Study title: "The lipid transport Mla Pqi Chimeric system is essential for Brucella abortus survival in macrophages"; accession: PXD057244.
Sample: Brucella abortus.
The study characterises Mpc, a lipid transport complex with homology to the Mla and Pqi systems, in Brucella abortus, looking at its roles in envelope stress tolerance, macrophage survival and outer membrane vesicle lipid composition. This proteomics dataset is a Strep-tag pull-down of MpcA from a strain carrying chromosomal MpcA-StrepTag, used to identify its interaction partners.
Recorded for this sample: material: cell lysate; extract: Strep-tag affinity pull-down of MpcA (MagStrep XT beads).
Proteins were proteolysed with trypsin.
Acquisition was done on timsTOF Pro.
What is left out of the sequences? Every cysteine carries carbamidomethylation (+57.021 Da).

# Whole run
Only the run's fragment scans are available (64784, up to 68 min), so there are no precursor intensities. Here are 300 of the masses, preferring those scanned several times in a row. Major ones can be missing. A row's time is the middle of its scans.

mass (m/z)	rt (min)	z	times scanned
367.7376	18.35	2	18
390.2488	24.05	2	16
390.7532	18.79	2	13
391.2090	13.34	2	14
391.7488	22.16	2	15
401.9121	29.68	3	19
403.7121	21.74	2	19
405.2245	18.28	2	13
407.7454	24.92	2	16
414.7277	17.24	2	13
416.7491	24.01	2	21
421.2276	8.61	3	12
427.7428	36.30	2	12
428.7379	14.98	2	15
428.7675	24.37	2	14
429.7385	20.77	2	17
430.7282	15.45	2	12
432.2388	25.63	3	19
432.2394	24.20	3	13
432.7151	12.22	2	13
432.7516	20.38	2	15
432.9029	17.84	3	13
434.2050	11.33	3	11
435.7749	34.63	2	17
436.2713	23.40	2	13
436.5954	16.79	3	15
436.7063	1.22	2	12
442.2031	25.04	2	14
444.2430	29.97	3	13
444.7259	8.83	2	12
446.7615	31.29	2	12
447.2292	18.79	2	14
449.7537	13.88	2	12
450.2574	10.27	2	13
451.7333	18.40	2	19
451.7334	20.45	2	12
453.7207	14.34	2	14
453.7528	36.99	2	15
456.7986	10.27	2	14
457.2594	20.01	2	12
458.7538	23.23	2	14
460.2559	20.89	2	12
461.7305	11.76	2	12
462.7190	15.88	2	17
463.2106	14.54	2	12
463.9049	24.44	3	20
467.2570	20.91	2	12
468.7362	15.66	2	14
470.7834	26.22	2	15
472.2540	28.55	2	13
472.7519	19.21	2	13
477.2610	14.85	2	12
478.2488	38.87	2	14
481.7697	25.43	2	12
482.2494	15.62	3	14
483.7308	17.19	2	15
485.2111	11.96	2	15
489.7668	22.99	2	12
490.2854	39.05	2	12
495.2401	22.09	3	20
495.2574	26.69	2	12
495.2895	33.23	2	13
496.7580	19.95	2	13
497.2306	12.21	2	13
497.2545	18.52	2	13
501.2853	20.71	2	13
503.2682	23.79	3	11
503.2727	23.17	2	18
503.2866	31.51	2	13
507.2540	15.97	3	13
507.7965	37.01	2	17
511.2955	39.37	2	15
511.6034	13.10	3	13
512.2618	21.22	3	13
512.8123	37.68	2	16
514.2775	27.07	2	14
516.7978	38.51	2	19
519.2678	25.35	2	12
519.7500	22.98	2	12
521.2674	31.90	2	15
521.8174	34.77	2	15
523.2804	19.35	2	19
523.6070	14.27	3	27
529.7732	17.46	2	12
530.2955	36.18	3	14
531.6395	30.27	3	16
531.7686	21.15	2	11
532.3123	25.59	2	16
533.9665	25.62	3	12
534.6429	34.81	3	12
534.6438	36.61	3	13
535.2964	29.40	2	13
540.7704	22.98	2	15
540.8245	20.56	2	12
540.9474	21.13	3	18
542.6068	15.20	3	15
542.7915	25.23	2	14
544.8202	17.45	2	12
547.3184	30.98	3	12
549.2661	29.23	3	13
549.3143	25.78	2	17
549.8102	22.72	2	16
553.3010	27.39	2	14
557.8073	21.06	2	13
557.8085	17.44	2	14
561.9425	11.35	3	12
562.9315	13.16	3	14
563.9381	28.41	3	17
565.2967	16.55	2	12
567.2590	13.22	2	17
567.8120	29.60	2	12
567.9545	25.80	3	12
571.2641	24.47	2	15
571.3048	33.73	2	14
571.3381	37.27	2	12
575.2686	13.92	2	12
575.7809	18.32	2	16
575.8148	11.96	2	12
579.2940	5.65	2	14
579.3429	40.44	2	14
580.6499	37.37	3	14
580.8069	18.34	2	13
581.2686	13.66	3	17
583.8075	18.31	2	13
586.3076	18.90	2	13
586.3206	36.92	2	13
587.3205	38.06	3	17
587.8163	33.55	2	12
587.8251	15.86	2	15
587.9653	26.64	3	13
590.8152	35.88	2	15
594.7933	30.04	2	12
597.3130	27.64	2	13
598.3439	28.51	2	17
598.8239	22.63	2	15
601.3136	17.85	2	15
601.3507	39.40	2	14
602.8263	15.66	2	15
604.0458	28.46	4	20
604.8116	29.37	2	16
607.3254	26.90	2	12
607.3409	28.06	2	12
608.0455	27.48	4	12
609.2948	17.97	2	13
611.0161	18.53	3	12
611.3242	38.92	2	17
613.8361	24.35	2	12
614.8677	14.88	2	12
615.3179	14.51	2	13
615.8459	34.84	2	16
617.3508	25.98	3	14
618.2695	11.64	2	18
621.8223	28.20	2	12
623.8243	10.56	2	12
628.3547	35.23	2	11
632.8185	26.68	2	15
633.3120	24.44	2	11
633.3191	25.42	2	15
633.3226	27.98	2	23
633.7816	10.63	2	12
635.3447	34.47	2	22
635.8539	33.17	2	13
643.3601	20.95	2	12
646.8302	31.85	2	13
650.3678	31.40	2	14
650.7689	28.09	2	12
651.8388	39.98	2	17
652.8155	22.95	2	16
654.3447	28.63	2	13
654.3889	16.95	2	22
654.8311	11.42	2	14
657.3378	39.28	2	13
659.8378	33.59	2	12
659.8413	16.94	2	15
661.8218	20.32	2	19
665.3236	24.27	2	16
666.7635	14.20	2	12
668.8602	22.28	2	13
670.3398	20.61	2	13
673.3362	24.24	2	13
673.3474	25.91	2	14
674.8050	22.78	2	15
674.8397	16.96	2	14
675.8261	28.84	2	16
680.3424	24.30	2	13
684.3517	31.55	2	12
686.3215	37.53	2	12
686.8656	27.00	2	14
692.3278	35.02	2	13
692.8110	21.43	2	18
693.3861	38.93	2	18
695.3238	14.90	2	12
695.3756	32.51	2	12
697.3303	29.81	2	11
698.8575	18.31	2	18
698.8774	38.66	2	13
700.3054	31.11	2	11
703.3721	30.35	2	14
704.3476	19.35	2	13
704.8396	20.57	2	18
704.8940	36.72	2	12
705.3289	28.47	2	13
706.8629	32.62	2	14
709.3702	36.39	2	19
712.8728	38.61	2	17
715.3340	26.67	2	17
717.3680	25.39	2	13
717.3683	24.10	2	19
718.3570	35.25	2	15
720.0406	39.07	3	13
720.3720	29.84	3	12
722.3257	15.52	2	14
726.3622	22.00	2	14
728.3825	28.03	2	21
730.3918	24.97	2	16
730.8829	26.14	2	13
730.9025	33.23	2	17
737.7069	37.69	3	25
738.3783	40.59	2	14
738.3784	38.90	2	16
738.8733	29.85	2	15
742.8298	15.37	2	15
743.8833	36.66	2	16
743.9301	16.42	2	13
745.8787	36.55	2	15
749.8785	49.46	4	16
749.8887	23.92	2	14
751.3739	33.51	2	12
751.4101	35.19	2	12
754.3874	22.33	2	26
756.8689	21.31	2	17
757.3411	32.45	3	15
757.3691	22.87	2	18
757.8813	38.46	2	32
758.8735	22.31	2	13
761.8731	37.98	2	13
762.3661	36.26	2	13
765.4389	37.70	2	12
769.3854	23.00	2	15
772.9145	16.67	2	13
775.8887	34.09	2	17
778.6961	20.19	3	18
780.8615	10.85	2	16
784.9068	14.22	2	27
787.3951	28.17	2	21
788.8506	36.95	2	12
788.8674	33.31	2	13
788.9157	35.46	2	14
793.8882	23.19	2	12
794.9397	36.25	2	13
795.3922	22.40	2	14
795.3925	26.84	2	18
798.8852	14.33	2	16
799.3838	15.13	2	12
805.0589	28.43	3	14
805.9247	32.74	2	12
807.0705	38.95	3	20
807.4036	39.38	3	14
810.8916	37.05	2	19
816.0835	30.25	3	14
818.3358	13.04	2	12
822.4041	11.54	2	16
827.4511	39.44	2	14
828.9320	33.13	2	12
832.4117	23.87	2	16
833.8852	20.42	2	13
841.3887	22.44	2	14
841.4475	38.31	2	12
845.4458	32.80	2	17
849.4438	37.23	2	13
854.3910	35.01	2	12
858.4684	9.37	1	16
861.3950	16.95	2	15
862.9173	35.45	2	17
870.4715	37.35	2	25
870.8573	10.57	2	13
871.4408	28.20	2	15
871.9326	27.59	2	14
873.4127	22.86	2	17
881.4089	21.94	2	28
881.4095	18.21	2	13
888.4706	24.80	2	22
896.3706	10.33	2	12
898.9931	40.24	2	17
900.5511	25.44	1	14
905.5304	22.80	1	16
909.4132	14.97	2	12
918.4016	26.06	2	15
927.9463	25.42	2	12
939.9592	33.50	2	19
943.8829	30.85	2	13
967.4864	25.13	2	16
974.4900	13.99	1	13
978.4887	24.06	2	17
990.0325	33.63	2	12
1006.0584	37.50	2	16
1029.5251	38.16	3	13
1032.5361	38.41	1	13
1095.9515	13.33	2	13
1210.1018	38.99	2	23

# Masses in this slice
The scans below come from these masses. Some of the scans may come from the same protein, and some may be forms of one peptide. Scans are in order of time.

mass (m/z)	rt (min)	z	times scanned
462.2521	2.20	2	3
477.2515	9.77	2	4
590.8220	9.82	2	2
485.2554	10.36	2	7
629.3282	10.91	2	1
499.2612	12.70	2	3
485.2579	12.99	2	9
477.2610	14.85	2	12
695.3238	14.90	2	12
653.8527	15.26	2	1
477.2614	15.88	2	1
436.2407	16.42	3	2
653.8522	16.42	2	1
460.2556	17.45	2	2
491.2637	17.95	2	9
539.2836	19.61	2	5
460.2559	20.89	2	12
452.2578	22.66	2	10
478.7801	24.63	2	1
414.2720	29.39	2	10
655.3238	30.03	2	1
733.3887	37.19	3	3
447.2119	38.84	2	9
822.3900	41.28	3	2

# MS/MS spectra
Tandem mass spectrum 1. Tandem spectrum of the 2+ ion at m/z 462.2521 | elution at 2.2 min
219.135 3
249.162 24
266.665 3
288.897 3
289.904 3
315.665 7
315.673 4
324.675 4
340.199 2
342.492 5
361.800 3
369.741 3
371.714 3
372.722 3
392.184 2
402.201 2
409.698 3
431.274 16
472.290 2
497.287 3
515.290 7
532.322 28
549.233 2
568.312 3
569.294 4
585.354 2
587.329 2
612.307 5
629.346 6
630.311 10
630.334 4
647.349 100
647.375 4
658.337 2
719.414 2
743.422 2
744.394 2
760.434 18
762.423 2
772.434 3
Best candidate: YIDTGKAR
Conf.: high
From: Twin-arginine translocation signal domain protein (BruAb1_0518, Q57EM5)
Peak identities:
249.162 a2
266.665 y5++
315.665 y6-NH3++
371.714 y7-H2O++
392.184 b3
402.201 internal-DTGK
431.274 y4
532.322 y5
647.349 y6
760.434 y7

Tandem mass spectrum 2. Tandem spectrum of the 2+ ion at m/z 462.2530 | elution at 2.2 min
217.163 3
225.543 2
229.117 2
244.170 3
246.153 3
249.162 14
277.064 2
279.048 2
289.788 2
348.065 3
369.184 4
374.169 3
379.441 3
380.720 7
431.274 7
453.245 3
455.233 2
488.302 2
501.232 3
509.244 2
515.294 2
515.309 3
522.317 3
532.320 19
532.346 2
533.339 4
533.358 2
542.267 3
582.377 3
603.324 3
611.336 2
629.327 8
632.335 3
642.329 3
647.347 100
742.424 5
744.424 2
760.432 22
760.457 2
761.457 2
The same precursor as scan 1 and at about the same time. Shared peaks include scan 1's y4, y5, y6 and y7.
Best candidate: YIDTGKAR
Conf.: high
From: Twin-arginine translocation signal domain protein (BruAb1_0518, Q57EM5)
Peak identities:
229.117 internal-ID
246.153 y2
249.162 a2
374.169 b3-H2O
380.720 y7++
431.274 y4
453.245 precursor-H2O++
515.294 y5-NH3
532.320 y5
647.347 y6
742.424 y7-H2O
760.432 y7

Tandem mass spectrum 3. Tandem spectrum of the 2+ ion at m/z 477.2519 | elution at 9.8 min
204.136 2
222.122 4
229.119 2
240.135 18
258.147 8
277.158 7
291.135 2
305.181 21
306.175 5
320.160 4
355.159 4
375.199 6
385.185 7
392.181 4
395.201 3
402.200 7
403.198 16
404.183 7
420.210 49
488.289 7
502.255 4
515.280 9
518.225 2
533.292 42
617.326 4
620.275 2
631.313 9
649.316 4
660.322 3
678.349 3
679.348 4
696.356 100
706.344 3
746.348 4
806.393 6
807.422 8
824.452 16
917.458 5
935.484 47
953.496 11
Best candidate: EKYIDTGK
Conf.: high
From: Twin-arginine translocation signal domain protein (BruAb1_0518, Q57EM5)
Peak identities:
204.136 y2
229.119 internal-ID
240.135 b2-H2O
258.147 b2
305.181 y3
392.181 internal-YID
402.200 y4-H2O
403.198 b3-H2O
404.183 b3-NH3
420.210 y4
515.280 y5-H2O
533.292 y5
631.313 b5-H2O
649.316 b5
678.349 y6-H2O
696.356 y6
807.422 y7-NH3
824.452 y7
953.496 precursor

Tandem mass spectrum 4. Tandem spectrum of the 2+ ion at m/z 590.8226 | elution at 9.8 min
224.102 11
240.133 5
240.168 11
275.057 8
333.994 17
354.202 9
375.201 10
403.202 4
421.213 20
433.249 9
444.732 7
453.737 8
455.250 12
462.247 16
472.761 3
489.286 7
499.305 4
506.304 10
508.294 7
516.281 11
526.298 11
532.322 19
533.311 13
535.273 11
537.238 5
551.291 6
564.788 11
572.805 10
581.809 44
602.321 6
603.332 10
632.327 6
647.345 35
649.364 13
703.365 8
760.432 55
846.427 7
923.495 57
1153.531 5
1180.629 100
Compared with scan 3, this peptide measures about 227.14 Da heavier. Moved by the same mass: that scan's y3 to 532.322 (y5 here), y4 to 647.345 (y6 here), y5 to 760.432 (y7 here), y6 to 923.495 (y8 here).
Best candidate: EKYIDTGKAR
Conf.: high
From: Twin-arginine translocation signal domain protein (BruAb1_0518, Q57EM5)
Peak identities:
240.133 b2-H2O
403.202 b3-H2O
421.213 b3
453.737 y8-NH3++
462.247 y8++
516.281 b4-H2O
526.298 y9++
532.322 y5
581.809 precursor-H2O++
647.345 y6
760.432 y7
923.495 y8
1180.629 precursor

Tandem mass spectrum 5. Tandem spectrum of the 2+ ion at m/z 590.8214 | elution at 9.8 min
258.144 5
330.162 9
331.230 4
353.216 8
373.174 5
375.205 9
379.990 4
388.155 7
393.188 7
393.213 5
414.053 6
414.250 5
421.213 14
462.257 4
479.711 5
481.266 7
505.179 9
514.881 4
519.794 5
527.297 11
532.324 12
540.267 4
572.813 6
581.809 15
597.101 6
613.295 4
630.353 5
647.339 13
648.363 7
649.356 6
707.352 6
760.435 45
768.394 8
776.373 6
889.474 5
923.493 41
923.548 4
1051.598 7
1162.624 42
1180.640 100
The same precursor as scan 4 and at about the same time. Recurring here: that scan's b3, y5, y6, y7, y8 and y8++.
Best candidate: EKYIDTGKAR
Conf.: high
From: Twin-arginine translocation signal domain protein (BruAb1_0518, Q57EM5)
Peak identities:
258.144 b2
393.213 a3
414.250 y4-NH3
421.213 b3
462.257 y8++
532.324 y5
581.809 precursor-H2O++
647.339 y6
760.435 y7
923.493 y8
1051.598 y9
1180.640 precursor

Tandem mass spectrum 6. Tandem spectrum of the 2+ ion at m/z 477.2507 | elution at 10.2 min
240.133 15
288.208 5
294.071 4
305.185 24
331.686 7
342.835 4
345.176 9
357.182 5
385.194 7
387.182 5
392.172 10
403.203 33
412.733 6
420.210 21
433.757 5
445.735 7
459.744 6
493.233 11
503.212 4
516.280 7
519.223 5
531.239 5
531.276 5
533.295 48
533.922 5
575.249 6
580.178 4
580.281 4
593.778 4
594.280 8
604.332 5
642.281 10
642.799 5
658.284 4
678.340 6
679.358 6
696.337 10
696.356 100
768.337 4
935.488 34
Same precursor as scan 3 and at about the same time. The peaks in common include scan 3's y3, y4, y5 and y6.
Best candidate: EKYIDTGK
Conf.: high
From: Twin-arginine translocation signal domain protein (BruAb1_0518, Q57EM5)
Peak identities:
240.133 b2-H2O
305.185 y3
403.203 b3-H2O
412.733 y7++
420.210 y4
493.233 internal-YIDT
516.280 b4-H2O
533.295 y5
678.340 y6-H2O
696.356 y6

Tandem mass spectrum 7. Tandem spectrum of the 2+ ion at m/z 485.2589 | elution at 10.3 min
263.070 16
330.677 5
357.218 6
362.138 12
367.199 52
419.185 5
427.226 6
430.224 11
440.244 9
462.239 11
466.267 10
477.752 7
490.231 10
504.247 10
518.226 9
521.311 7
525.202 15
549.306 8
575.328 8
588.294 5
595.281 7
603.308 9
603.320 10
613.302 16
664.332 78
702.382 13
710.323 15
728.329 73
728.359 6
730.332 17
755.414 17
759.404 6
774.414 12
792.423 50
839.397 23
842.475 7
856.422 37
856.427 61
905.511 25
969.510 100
Best candidate: LKDM[+15.9949]VYGK
Conf.: high
From: Twin-arginine translocation signal domain protein (BruAb1_0518, Q57EM5)
Peak identities:
357.218 b3
362.138 internal-DM[+15.9949]V
367.199 y3
466.267 y4
490.231 internal-KDM[+15.9949]V
504.247 b4
525.202 internal-DM[+15.9949]VY
549.306 y5-CH4SO
603.320 b5
613.302 y5
664.332 y6-CH4SO
702.382 b6-CH4SO
710.323 y6-H2O
728.329 y6
759.404 b7-CH4SO
792.423 y7-CH4SO
839.397 y7-NH3
856.422 y7
969.510 precursor

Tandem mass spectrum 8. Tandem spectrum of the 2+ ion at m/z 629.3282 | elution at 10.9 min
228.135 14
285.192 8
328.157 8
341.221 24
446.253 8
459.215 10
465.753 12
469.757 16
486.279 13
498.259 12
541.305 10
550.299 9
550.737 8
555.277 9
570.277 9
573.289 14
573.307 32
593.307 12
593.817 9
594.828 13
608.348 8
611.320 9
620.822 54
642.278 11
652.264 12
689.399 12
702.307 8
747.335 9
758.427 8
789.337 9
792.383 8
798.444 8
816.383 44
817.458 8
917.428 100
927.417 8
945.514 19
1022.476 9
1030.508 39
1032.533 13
Best candidate: AGVLTNESTHTK
Conf.: fairly high
From: Alcohol dehydrogenase 2 (BruAb2_0498, Q578L7)
Peak identities:
228.135 b3
341.221 b4
459.215 y8++
573.307 y5
593.817 y11++
620.822 precursor-NH3++
816.383 y7
917.428 y8
1030.508 y9

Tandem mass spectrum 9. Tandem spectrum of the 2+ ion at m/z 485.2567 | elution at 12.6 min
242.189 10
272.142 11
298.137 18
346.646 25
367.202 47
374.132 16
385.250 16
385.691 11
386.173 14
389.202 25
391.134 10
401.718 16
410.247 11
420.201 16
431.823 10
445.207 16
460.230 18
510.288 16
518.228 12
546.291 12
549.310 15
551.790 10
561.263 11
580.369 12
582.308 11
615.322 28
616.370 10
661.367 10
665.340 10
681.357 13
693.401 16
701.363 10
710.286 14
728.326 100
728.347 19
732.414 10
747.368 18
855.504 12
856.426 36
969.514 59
The same precursor as scan 7, but 2 min later. Recurring here: scan 7's y3, y6 and y7.
Best candidate: LKDM[+15.9949]VYGK
Conf.: fairly high
From: Twin-arginine translocation signal domain protein (BruAb1_0518, Q57EM5)
Peak identities:
242.189 b2
367.202 y3
420.201 y7-NH3++
728.326 y6
856.426 y7
969.514 precursor

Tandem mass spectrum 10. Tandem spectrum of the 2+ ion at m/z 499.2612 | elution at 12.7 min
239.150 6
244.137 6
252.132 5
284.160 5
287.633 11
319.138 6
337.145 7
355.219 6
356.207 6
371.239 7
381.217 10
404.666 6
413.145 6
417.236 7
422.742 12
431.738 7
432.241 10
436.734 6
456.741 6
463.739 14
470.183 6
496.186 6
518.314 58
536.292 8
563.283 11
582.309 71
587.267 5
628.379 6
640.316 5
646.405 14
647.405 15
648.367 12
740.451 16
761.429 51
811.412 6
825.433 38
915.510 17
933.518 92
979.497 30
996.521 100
Best candidate: ATDKFIM[+15.9949]R
Conf.: high
From: Large ribosomal subunit protein uL2 (rplB, Q57CR1)
Peak identities:
371.239 y3-CH4SO
463.739 y7++
563.283 b5
582.309 y4
646.405 y5-CH4SO
761.429 y6-CH4SO
825.433 y6

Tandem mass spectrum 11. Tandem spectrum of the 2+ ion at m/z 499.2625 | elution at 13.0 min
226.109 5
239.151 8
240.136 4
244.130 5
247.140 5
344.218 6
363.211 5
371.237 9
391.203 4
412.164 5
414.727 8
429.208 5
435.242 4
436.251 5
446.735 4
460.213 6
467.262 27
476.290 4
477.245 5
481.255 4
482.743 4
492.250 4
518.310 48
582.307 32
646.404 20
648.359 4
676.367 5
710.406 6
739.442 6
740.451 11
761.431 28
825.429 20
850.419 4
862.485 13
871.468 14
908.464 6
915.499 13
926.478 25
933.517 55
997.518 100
Best candidate: ATDKFIM[+15.9949]R
Conf.: high
From: Large ribosomal subunit protein uL2 (rplB, Q57CR1)
Peak identities:
435.242 y3
467.262 precursor-CH4SO++
518.310 y4-CH4SO
582.307 y4
646.404 y5-CH4SO
676.367 b6
710.406 y5
761.431 y6-CH4SO
825.429 y6
908.464 y7-H2O
926.478 y7
997.518 precursor

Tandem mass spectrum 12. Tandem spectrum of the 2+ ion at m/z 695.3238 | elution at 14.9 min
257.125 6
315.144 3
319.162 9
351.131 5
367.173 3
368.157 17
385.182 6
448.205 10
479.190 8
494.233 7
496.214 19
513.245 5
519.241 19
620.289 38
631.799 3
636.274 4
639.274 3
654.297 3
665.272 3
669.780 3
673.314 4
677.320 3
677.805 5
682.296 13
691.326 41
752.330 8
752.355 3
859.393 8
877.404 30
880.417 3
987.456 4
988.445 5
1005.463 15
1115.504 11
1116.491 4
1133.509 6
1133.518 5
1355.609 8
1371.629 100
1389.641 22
Best candidate: QQQQWATAEDGK
Conf.: high
From: Twin-arginine translocation signal domain protein (BruAb1_0518, Q57EM5)
Peak identities:
257.125 b2
315.144 internal-QW
319.162 y3
367.173 b3-H2O
368.157 b3-NH3
385.182 b3
448.205 y4
494.233 y9-H2O++
496.214 b4-NH3
513.245 b4
519.241 y5
620.289 y6
673.314 y7-H2O
682.296 b5-NH3
691.326 y7
752.355 b6-H2O
859.393 y8-H2O
877.404 y8
987.456 y9-H2O
988.445 y9-NH3
1005.463 y9
1115.504 y10-H2O
1116.491 y10-NH3
1133.518 y10
1389.641 precursor

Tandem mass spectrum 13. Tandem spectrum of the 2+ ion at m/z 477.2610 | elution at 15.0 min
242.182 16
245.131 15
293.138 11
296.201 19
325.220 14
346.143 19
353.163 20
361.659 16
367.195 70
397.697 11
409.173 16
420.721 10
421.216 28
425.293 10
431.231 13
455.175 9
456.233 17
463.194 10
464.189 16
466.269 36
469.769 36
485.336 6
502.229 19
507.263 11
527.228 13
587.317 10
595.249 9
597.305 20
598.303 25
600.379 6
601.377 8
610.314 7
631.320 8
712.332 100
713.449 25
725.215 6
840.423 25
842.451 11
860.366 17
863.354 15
Against scan 9, the neutral mass is about 15.99 Da lighter. Recurring here: that scan's b2 and y3. Shifted by that mass: that scan's y6 to 712.332, y7 to 840.423.
Best candidate: LKDMVYGK
Conf.: high
From: Twin-arginine translocation signal domain protein (BruAb1_0518, Q57EM5)
Peak identities:
242.182 b2
346.143 internal-DMV
367.195 y3
420.721 y7++
466.269 y4
587.317 b5
597.305 y5
712.332 y6
840.423 y7

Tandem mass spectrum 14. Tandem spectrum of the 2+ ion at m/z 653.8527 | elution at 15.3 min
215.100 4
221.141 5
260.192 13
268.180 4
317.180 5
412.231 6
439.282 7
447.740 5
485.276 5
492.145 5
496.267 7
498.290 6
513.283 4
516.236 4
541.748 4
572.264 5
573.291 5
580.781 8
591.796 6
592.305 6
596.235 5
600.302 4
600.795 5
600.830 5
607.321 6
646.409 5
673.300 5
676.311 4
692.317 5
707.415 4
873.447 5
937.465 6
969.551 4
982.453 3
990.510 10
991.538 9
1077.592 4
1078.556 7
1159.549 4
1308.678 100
Best candidate: TKSPADGKFDLK
Conf.: fairly high
From: PepSY domain-containing protein (BruAb1_1612, Q57BQ0)
Peak identities:
260.192 y2
317.180 b3
485.276 b5
600.302 b6
707.415 y6
990.510 y9

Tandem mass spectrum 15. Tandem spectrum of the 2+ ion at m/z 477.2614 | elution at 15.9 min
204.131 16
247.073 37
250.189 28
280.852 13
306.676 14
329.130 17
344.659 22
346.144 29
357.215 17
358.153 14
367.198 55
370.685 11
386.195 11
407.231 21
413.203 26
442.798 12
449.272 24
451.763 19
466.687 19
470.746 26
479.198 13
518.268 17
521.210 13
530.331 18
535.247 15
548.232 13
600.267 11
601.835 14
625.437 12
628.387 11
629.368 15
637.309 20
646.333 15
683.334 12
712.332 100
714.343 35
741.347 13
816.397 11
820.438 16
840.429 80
Same precursor as scan 13. The peaks in common include that scan's y3, y6 and y7.
Best candidate: LKDMVYGK
Conf.: high
From: Twin-arginine translocation signal domain protein (BruAb1_0518, Q57EM5)
Peak identities:
204.131 y2
346.144 internal-DMV
357.215 b3
367.198 y3
712.332 y6
840.429 y7

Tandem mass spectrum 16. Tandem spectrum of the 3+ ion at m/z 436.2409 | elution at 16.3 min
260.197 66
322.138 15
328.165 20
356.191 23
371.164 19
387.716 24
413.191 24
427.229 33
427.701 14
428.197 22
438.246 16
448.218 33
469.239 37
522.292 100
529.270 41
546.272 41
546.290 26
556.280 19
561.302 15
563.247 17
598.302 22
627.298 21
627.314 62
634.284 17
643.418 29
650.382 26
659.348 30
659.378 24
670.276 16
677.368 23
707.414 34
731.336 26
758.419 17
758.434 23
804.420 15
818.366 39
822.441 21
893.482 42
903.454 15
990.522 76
Same neutral mass as scan 14, at another charge. Recurring here: that scan's y2, y6 and y9.
Best candidate: TKSPADGKFDLK
Conf.: high
From: PepSY domain-containing protein (BruAb1_1612, Q57BQ0)
Peak identities:
260.197 y2
448.218 internal-DGKF
469.239 internal-PADGK
522.292 y4
650.382 y5
707.414 y6
804.420 y7-H2O
822.441 y7
893.482 y8
990.522 y9

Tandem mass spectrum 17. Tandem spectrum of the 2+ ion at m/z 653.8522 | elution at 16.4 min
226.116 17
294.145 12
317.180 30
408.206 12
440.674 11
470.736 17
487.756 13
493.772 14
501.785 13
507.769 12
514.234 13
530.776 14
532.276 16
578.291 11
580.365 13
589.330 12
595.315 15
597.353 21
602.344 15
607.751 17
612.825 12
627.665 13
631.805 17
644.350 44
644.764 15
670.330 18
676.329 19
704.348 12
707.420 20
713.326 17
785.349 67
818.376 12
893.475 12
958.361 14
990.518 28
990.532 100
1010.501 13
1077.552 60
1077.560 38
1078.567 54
The same precursor as scan 14. Recurring here: scan 14's b3, y6 and y9.
Best candidate: TKSPADGKFDLK
Conf.: fairly high
From: PepSY domain-containing protein (BruAb1_1612, Q57BQ0)
Peak identities:
317.180 b3
530.776 y10-NH3++
707.420 y6
893.475 y8
990.532 y9
1077.560 y10

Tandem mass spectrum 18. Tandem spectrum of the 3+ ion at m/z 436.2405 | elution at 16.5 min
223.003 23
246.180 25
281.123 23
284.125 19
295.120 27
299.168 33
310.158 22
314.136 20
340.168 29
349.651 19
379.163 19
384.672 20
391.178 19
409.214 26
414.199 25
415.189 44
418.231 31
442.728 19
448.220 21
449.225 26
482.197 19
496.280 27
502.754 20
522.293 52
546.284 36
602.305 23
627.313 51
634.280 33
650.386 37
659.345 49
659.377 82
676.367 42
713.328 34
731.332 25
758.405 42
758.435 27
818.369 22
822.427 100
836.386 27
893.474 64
The same precursor as scan 16 and at about the same time. The peaks in common include scan 16's y4, y5, y7 and y8.
Best candidate: TKSPADGKFDLK
Conf.: fairly high
From: PepSY domain-containing protein (BruAb1_1612, Q57BQ0)
Peak identities:
284.125 internal-PAD
299.168 b3-H2O
448.220 internal-DGKF
522.293 y4
650.386 y5
822.427 y7
893.474 y8

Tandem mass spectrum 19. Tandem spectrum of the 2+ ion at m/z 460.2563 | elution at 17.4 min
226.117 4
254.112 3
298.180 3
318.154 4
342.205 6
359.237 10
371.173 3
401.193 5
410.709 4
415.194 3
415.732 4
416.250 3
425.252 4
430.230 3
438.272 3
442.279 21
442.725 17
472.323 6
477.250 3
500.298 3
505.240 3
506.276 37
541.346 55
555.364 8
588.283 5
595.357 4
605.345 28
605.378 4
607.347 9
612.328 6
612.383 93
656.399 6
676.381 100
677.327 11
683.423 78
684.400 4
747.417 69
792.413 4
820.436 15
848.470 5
Best candidate: ATAAVM[+15.9949]LAR
Conf.: high
From: Twin-arginine translocation signal domain protein (BruAb1_0518, Q57EM5)
Peak identities:
226.117 b3-H2O
359.237 y3
415.732 y8-H2O++
442.279 y4-CH4SO
506.276 y4
541.346 y5-CH4SO
605.345 y5
612.383 y6-CH4SO
676.381 y6
683.423 y7-CH4SO
747.417 y7
848.470 y8

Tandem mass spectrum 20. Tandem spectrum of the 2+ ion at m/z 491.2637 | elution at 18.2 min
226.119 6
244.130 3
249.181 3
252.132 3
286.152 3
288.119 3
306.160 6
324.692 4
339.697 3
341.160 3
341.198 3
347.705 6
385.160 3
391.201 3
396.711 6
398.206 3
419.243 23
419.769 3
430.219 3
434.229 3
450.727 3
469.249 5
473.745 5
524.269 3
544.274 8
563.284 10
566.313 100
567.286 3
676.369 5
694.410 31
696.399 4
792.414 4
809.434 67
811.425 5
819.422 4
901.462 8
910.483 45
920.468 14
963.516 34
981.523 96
Compared with scan 10, the neutral mass is about 16.00 Da lighter. The peaks in common include that scan's b5. Moved by the same mass: that scan's y4 to 566.313, y6 to 809.434.
Best candidate: ATDKFIMR
Conf.: high
From: Large ribosomal subunit protein uL2 (rplB, Q57CR1)
Peak identities:
244.130 internal-DK
288.119 b3
306.160 y2
347.705 y5++
391.201 internal-DKF
396.711 y6-NH3++
398.206 b4-H2O
419.243 y3
563.284 b5
566.313 y4
676.369 b6
694.410 y5
792.414 y6-NH3
809.434 y6
910.483 y7
981.523 precursor

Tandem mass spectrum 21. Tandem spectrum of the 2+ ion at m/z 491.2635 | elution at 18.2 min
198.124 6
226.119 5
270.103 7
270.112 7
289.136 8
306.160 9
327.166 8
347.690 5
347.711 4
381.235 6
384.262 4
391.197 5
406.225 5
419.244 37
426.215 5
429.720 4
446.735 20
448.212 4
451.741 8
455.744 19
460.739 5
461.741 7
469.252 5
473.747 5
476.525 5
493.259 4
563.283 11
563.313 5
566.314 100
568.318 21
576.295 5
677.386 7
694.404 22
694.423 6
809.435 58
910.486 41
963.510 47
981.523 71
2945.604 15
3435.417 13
The same precursor as scan 20 and at about the same time. The peaks in common include scan 20's b5, y2, y3, y4, y5, y5++, y6 and y7.
Best candidate: ATDKFIMR
Conf.: high
From: Large ribosomal subunit protein uL2 (rplB, Q57CR1)
Peak identities:
270.112 b3-H2O
289.136 y2-NH3
306.160 y2
347.711 y5++
391.197 internal-DKF
419.244 y3
455.744 y7++
563.283 b5
566.314 y4
677.386 y5-NH3
694.404 y5
809.435 y6
910.486 y7
981.523 precursor

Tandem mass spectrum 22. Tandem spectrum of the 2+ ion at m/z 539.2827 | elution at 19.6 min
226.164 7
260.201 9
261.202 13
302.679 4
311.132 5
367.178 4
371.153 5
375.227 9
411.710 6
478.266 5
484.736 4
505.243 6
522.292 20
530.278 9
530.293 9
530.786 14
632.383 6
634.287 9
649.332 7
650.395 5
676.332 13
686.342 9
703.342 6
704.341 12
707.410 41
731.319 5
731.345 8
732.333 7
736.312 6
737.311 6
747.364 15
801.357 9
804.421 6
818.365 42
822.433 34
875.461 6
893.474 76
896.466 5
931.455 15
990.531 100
Against scan 17, the neutral mass is about 229.14 Da lighter. Recurring here: scan 17's y6, y8 and y9.
Best candidate: SPADGKFDLK
Conf.: high
From: PepSY domain-containing protein (BruAb1_1612, Q57BQ0)
Peak identities:
260.201 y2
371.153 b4
375.227 y3
522.292 y4
530.278 precursor-H2O++
632.383 y5-H2O
650.395 y5
703.342 b7
707.410 y6
801.357 b8-NH3
804.421 y7-H2O
818.365 b8
822.433 y7
875.461 y8-H2O
893.474 y8
931.455 b9
990.531 y9

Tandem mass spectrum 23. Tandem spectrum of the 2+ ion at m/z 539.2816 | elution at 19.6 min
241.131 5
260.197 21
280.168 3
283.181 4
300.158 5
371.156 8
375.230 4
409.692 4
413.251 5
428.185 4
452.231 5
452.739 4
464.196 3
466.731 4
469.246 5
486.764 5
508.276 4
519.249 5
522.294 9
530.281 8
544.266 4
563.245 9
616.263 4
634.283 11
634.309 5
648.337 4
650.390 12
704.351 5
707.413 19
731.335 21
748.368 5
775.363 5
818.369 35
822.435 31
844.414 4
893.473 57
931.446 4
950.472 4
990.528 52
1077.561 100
The same precursor as scan 22 and at about the same time. Shared peaks include that scan's y2, y3, y4, y5, y6, y7, y8 and y9.
Best candidate: SPADGKFDLK
Conf.: high
From: PepSY domain-containing protein (BruAb1_1612, Q57BQ0)
Peak identities:
260.197 y2
371.156 b4
375.230 y3
409.692 b8++
428.185 b5
469.246 internal-PADGK
486.764 y9-H2O++
522.294 y4
530.281 precursor-H2O++
650.390 y5
707.413 y6
818.369 b8
822.435 y7
893.473 y8
931.446 b9
990.528 y9
1077.561 precursor

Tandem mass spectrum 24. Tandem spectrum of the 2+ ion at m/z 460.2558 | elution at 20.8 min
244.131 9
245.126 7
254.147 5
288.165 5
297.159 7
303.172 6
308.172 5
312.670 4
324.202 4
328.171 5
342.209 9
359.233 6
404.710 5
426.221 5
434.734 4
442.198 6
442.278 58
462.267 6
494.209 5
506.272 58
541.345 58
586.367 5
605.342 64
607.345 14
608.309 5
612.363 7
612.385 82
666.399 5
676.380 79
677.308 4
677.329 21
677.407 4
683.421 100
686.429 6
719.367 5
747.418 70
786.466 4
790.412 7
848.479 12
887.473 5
The same precursor as scan 19, but 3 min later. Shared peaks include that scan's y4, y5, y6, y7 and y8.
Best candidate: ATAAVM[+15.9949]LAR
Conf.: high
From: Twin-arginine translocation signal domain protein (BruAb1_0518, Q57EM5)
Peak identities:
244.131 b3
245.126 y4-NH3++
297.159 b4-H2O
303.172 y5++
342.209 y3-NH3
442.278 y4-CH4SO
506.272 y4
541.345 y5-CH4SO
605.342 y5
612.385 y6-CH4SO
676.380 y6
683.421 y7-CH4SO
747.418 y7
848.479 y8

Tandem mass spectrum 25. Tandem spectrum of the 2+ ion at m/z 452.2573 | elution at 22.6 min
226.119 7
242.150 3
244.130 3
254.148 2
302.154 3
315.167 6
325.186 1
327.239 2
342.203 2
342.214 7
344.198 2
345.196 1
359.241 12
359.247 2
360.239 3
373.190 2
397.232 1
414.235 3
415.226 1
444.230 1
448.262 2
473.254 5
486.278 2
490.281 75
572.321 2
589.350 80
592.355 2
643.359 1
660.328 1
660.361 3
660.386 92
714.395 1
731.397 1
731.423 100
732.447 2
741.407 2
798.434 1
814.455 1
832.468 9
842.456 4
Relative to scan 24, the neutral mass is about 16.00 Da lighter. Recurring here: scan 24's b3. Moved by the same mass: that scan's y4 to 490.281, y5 to 589.350, y6 to 660.386, y7 to 731.423, y8 to 832.468.
Best candidate: ATAAVMLAR
Conf.: high
From: Twin-arginine translocation signal domain protein (BruAb1_0518, Q57EM5)
Peak identities:
226.119 b3-H2O
242.150 internal-AAV
244.130 b3
302.154 internal-AVM
315.167 b4
342.214 y3-NH3
344.198 internal-VML
359.241 y3
373.190 internal-AAVM
414.235 b5
473.254 y4-NH3
490.281 y4
572.321 y5-NH3
589.350 y5
643.359 y6-NH3
660.386 y6
714.395 y7-NH3
731.423 y7
814.455 y8-H2O
832.468 y8

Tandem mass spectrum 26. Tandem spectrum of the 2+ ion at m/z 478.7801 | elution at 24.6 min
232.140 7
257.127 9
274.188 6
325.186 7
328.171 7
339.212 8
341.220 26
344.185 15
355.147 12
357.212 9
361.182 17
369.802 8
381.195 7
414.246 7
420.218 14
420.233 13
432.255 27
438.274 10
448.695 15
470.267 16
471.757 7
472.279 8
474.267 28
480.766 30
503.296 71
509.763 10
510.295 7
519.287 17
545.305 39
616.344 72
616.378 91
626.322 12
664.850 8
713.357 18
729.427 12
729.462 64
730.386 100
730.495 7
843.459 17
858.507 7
Best candidate: LLNAALEGR
Conf.: high
From: Alcohol dehydrogenase 2 (BruAb2_0498, Q578L7)
Peak identities:
232.140 y2
341.220 b3
361.182 y3
470.267 precursor-NH3++
474.267 y4
545.305 y5
616.344 y6
713.357 y7-NH3
730.386 y7
843.459 y8

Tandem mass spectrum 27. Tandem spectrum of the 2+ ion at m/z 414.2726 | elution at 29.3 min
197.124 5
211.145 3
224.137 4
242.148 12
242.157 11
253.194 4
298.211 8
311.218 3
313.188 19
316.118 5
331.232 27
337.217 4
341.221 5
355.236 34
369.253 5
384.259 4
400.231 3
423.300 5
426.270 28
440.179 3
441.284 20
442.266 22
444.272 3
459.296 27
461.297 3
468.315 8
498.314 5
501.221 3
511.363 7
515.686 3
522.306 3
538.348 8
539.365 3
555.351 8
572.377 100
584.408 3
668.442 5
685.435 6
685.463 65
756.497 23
Best candidate: AALLQIAK
Conf.: high
From: Twin-arginine translocation signal domain protein (BruAb1_0518, Q57EM5)
Peak identities:
242.148 internal-LQ
298.211 internal-ALL
313.188 internal-QIA
331.232 y3
355.236 internal-LLQ
369.253 b4
426.270 internal-ALLQ
441.284 y4-H2O
442.266 y4-NH3
459.296 y4
468.315 internal-LLQI
555.351 y5-NH3
572.377 y5
668.442 y6-NH3
685.463 y6
756.497 y7

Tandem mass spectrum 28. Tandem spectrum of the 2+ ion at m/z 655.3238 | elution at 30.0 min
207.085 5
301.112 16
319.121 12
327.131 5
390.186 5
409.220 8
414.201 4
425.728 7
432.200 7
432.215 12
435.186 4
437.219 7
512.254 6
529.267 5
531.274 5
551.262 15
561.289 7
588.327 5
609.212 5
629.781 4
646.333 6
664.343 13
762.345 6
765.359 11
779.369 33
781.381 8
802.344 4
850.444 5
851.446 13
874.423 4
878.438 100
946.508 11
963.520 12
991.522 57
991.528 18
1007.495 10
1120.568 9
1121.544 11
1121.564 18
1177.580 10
Best candidate: none found

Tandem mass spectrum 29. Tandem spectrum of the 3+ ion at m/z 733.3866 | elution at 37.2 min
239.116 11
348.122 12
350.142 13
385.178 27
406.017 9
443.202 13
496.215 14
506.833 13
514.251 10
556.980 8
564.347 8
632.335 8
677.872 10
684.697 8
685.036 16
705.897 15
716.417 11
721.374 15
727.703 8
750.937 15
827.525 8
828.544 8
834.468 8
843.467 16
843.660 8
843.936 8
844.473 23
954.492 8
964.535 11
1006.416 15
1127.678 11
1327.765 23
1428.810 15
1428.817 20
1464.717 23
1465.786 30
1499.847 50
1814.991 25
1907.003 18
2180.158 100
Against scan 12, this peptide measures about 808.50 Da heavier. The peaks in common include that scan's b3. Shifted by that mass: scan 12's y3 to 1127.678 (y11 here), y5 to 1327.765 (y13 here), y6 to 1428.810 (y14 here), y7 to 1499.847 (y15 here).
Best candidate: QQQQWATAEDGKAALLQIAK
Conf.: fairly high
From: Twin-arginine translocation signal domain protein (BruAb1_0518, Q57EM5)
Peak identities:
239.116 b2-H2O
385.178 b3
443.202 internal-QQW
496.215 b4-NH3
506.833 y10++
564.347 y11++
705.897 y14-H2O++
727.703 precursor-NH3+++
827.525 y8
834.468 y16-H2O++
843.467 y16++
1127.678 y11
1327.765 y13
1428.810 y14
1499.847 y15

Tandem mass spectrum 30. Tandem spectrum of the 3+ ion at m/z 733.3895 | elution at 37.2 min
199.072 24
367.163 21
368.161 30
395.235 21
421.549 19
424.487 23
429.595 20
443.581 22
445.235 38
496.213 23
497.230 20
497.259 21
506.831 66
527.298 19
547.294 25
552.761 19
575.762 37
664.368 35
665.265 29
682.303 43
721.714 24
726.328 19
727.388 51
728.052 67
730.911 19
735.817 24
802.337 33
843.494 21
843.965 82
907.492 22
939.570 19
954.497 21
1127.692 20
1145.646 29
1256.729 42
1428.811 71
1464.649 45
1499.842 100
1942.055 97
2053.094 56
The same precursor as scan 29 and at about the same time. The peaks in common include scan 29's y10++, y11, y14 and y15.
Best candidate: QQQQWATAEDGKAALLQIAK
Conf.: fairly high
From: Twin-arginine translocation signal domain protein (BruAb1_0518, Q57EM5)
Peak identities:
368.161 b3-NH3
496.213 b4-NH3
506.831 y10++
682.303 b5-NH3
727.388 precursor-H2O+++
907.492 y17++
1127.692 y11
1256.729 y12
1428.811 y14
1499.842 y15
1942.055 y18
2053.094 y19-NH3

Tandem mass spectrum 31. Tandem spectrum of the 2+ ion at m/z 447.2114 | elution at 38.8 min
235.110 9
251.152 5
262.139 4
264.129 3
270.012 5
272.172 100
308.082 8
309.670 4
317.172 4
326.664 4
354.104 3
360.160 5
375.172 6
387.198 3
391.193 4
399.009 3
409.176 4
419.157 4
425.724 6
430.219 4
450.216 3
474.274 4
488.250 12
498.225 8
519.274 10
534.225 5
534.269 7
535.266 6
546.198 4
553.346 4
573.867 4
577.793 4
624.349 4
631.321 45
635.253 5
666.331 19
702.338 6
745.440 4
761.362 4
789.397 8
Best candidate: DFPFDPR
Conf.: high
From: Twin-arginine translocation signal domain protein (BruAb1_0518, Q57EM5)
Peak identities:
235.110 a2
272.172 y2
360.160 b3
387.198 y3
534.269 y4
631.321 y5
761.362 y6-NH3

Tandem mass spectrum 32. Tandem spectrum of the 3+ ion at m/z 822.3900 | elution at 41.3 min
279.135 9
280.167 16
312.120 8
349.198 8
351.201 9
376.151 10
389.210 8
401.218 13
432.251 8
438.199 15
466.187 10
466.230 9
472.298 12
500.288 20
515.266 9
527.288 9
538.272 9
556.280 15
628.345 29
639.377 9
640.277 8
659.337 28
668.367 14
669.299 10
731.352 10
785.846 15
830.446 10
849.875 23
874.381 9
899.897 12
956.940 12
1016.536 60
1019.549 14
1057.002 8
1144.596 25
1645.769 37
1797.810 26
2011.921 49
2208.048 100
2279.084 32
Best candidate: ADAPVTIVEYASLTCPHCADFK
Conf.: fairly high
From: Twin-arginine translocation signal domain protein (BruAb1_0518, Q57EM5)
Peak identities:
466.187 internal-PHCA
640.277 y5
668.367 b7
849.875 y14++
874.381 y7
1797.810 y15
2011.921 y17
2208.048 y19
2279.084 y20
Probable co-eluting peptide: VGIMVQPFIPQSAEK, 2+, precursor 822.45. Ions: b5 500.288, b6 628.345, y6 659.337, y9 1016.536, y10 1144.596

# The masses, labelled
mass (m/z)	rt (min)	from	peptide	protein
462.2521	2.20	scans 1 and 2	YIDTGKAR	Twin-arginine translocation signal domain protein (Q57EM5)
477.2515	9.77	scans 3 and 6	EKYIDTGK	Twin-arginine translocation signal domain protein (Q57EM5)
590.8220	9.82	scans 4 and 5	EKYIDTGKAR	Twin-arginine translocation signal domain protein (Q57EM5)
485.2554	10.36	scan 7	LKDM[+15.9949]VYGK	Twin-arginine translocation signal domain protein (Q57EM5)
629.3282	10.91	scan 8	AGVLTNESTHTK	Alcohol dehydrogenase 2 (Q578L7)
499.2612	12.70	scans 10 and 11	ATDKFIM[+15.9949]R	rplB
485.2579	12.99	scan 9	LKDM[+15.9949]VYGK	Twin-arginine translocation signal domain protein (Q57EM5)
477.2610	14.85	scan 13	LKDMVYGK	Twin-arginine translocation signal domain protein (Q57EM5)
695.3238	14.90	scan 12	QQQQWATAEDGK	Twin-arginine translocation signal domain protein (Q57EM5)
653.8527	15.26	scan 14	TKSPADGKFDLK	PepSY domain-containing protein (Q57BQ0)
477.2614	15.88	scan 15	LKDMVYGK	Twin-arginine translocation signal domain protein (Q57EM5)
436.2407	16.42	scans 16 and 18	TKSPADGKFDLK	PepSY domain-containing protein (Q57BQ0)
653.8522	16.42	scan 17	TKSPADGKFDLK	PepSY domain-containing protein (Q57BQ0)
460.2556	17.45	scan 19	ATAAVM[+15.9949]LAR	Twin-arginine translocation signal domain protein (Q57EM5)
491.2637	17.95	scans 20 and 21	ATDKFIMR	rplB
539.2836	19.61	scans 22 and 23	SPADGKFDLK	PepSY domain-containing protein (Q57BQ0)
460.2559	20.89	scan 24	ATAAVM[+15.9949]LAR	Twin-arginine translocation signal domain protein (Q57EM5)
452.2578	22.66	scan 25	ATAAVMLAR	Twin-arginine translocation signal domain protein (Q57EM5)
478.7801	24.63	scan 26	LLNAALEGR	Alcohol dehydrogenase 2 (Q578L7)
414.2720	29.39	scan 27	AALLQIAK	Twin-arginine translocation signal domain protein (Q57EM5)
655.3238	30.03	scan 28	unknown	-
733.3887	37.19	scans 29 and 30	QQQQWATAEDGKAALLQIAK	Twin-arginine translocation signal domain protein (Q57EM5)
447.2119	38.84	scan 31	DFPFDPR	Twin-arginine translocation signal domain protein (Q57EM5)
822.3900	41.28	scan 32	ADAPVTIVEYASLTCPHCADFK	Twin-arginine translocation signal domain protein (Q57EM5)

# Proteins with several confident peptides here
- Scans 1, 2, 3, 4, 5, 6, 7, 9, 12, 13, 15, 19, 24, 25, 27, 29, 30, 31 and 32: 10 peptides of Twin-arginine translocation signal domain protein (BruAb1_0518, Q57EM5). These scans cover residues 49-78, 87-96, 101-116 and 133-152 of its 217 residues.
- Scans 8 and 26: 2 peptides of Alcohol dehydrogenase 2 (BruAb2_0498, Q578L7). These scans cover residues 156-167 and 381-389 of its 389 residues.
- Scans 14, 16, 17, 18, 22 and 23: 2 peptides of PepSY domain-containing protein (BruAb1_1612, Q57BQ0). These scans cover residues 67-78 of its 93 residues.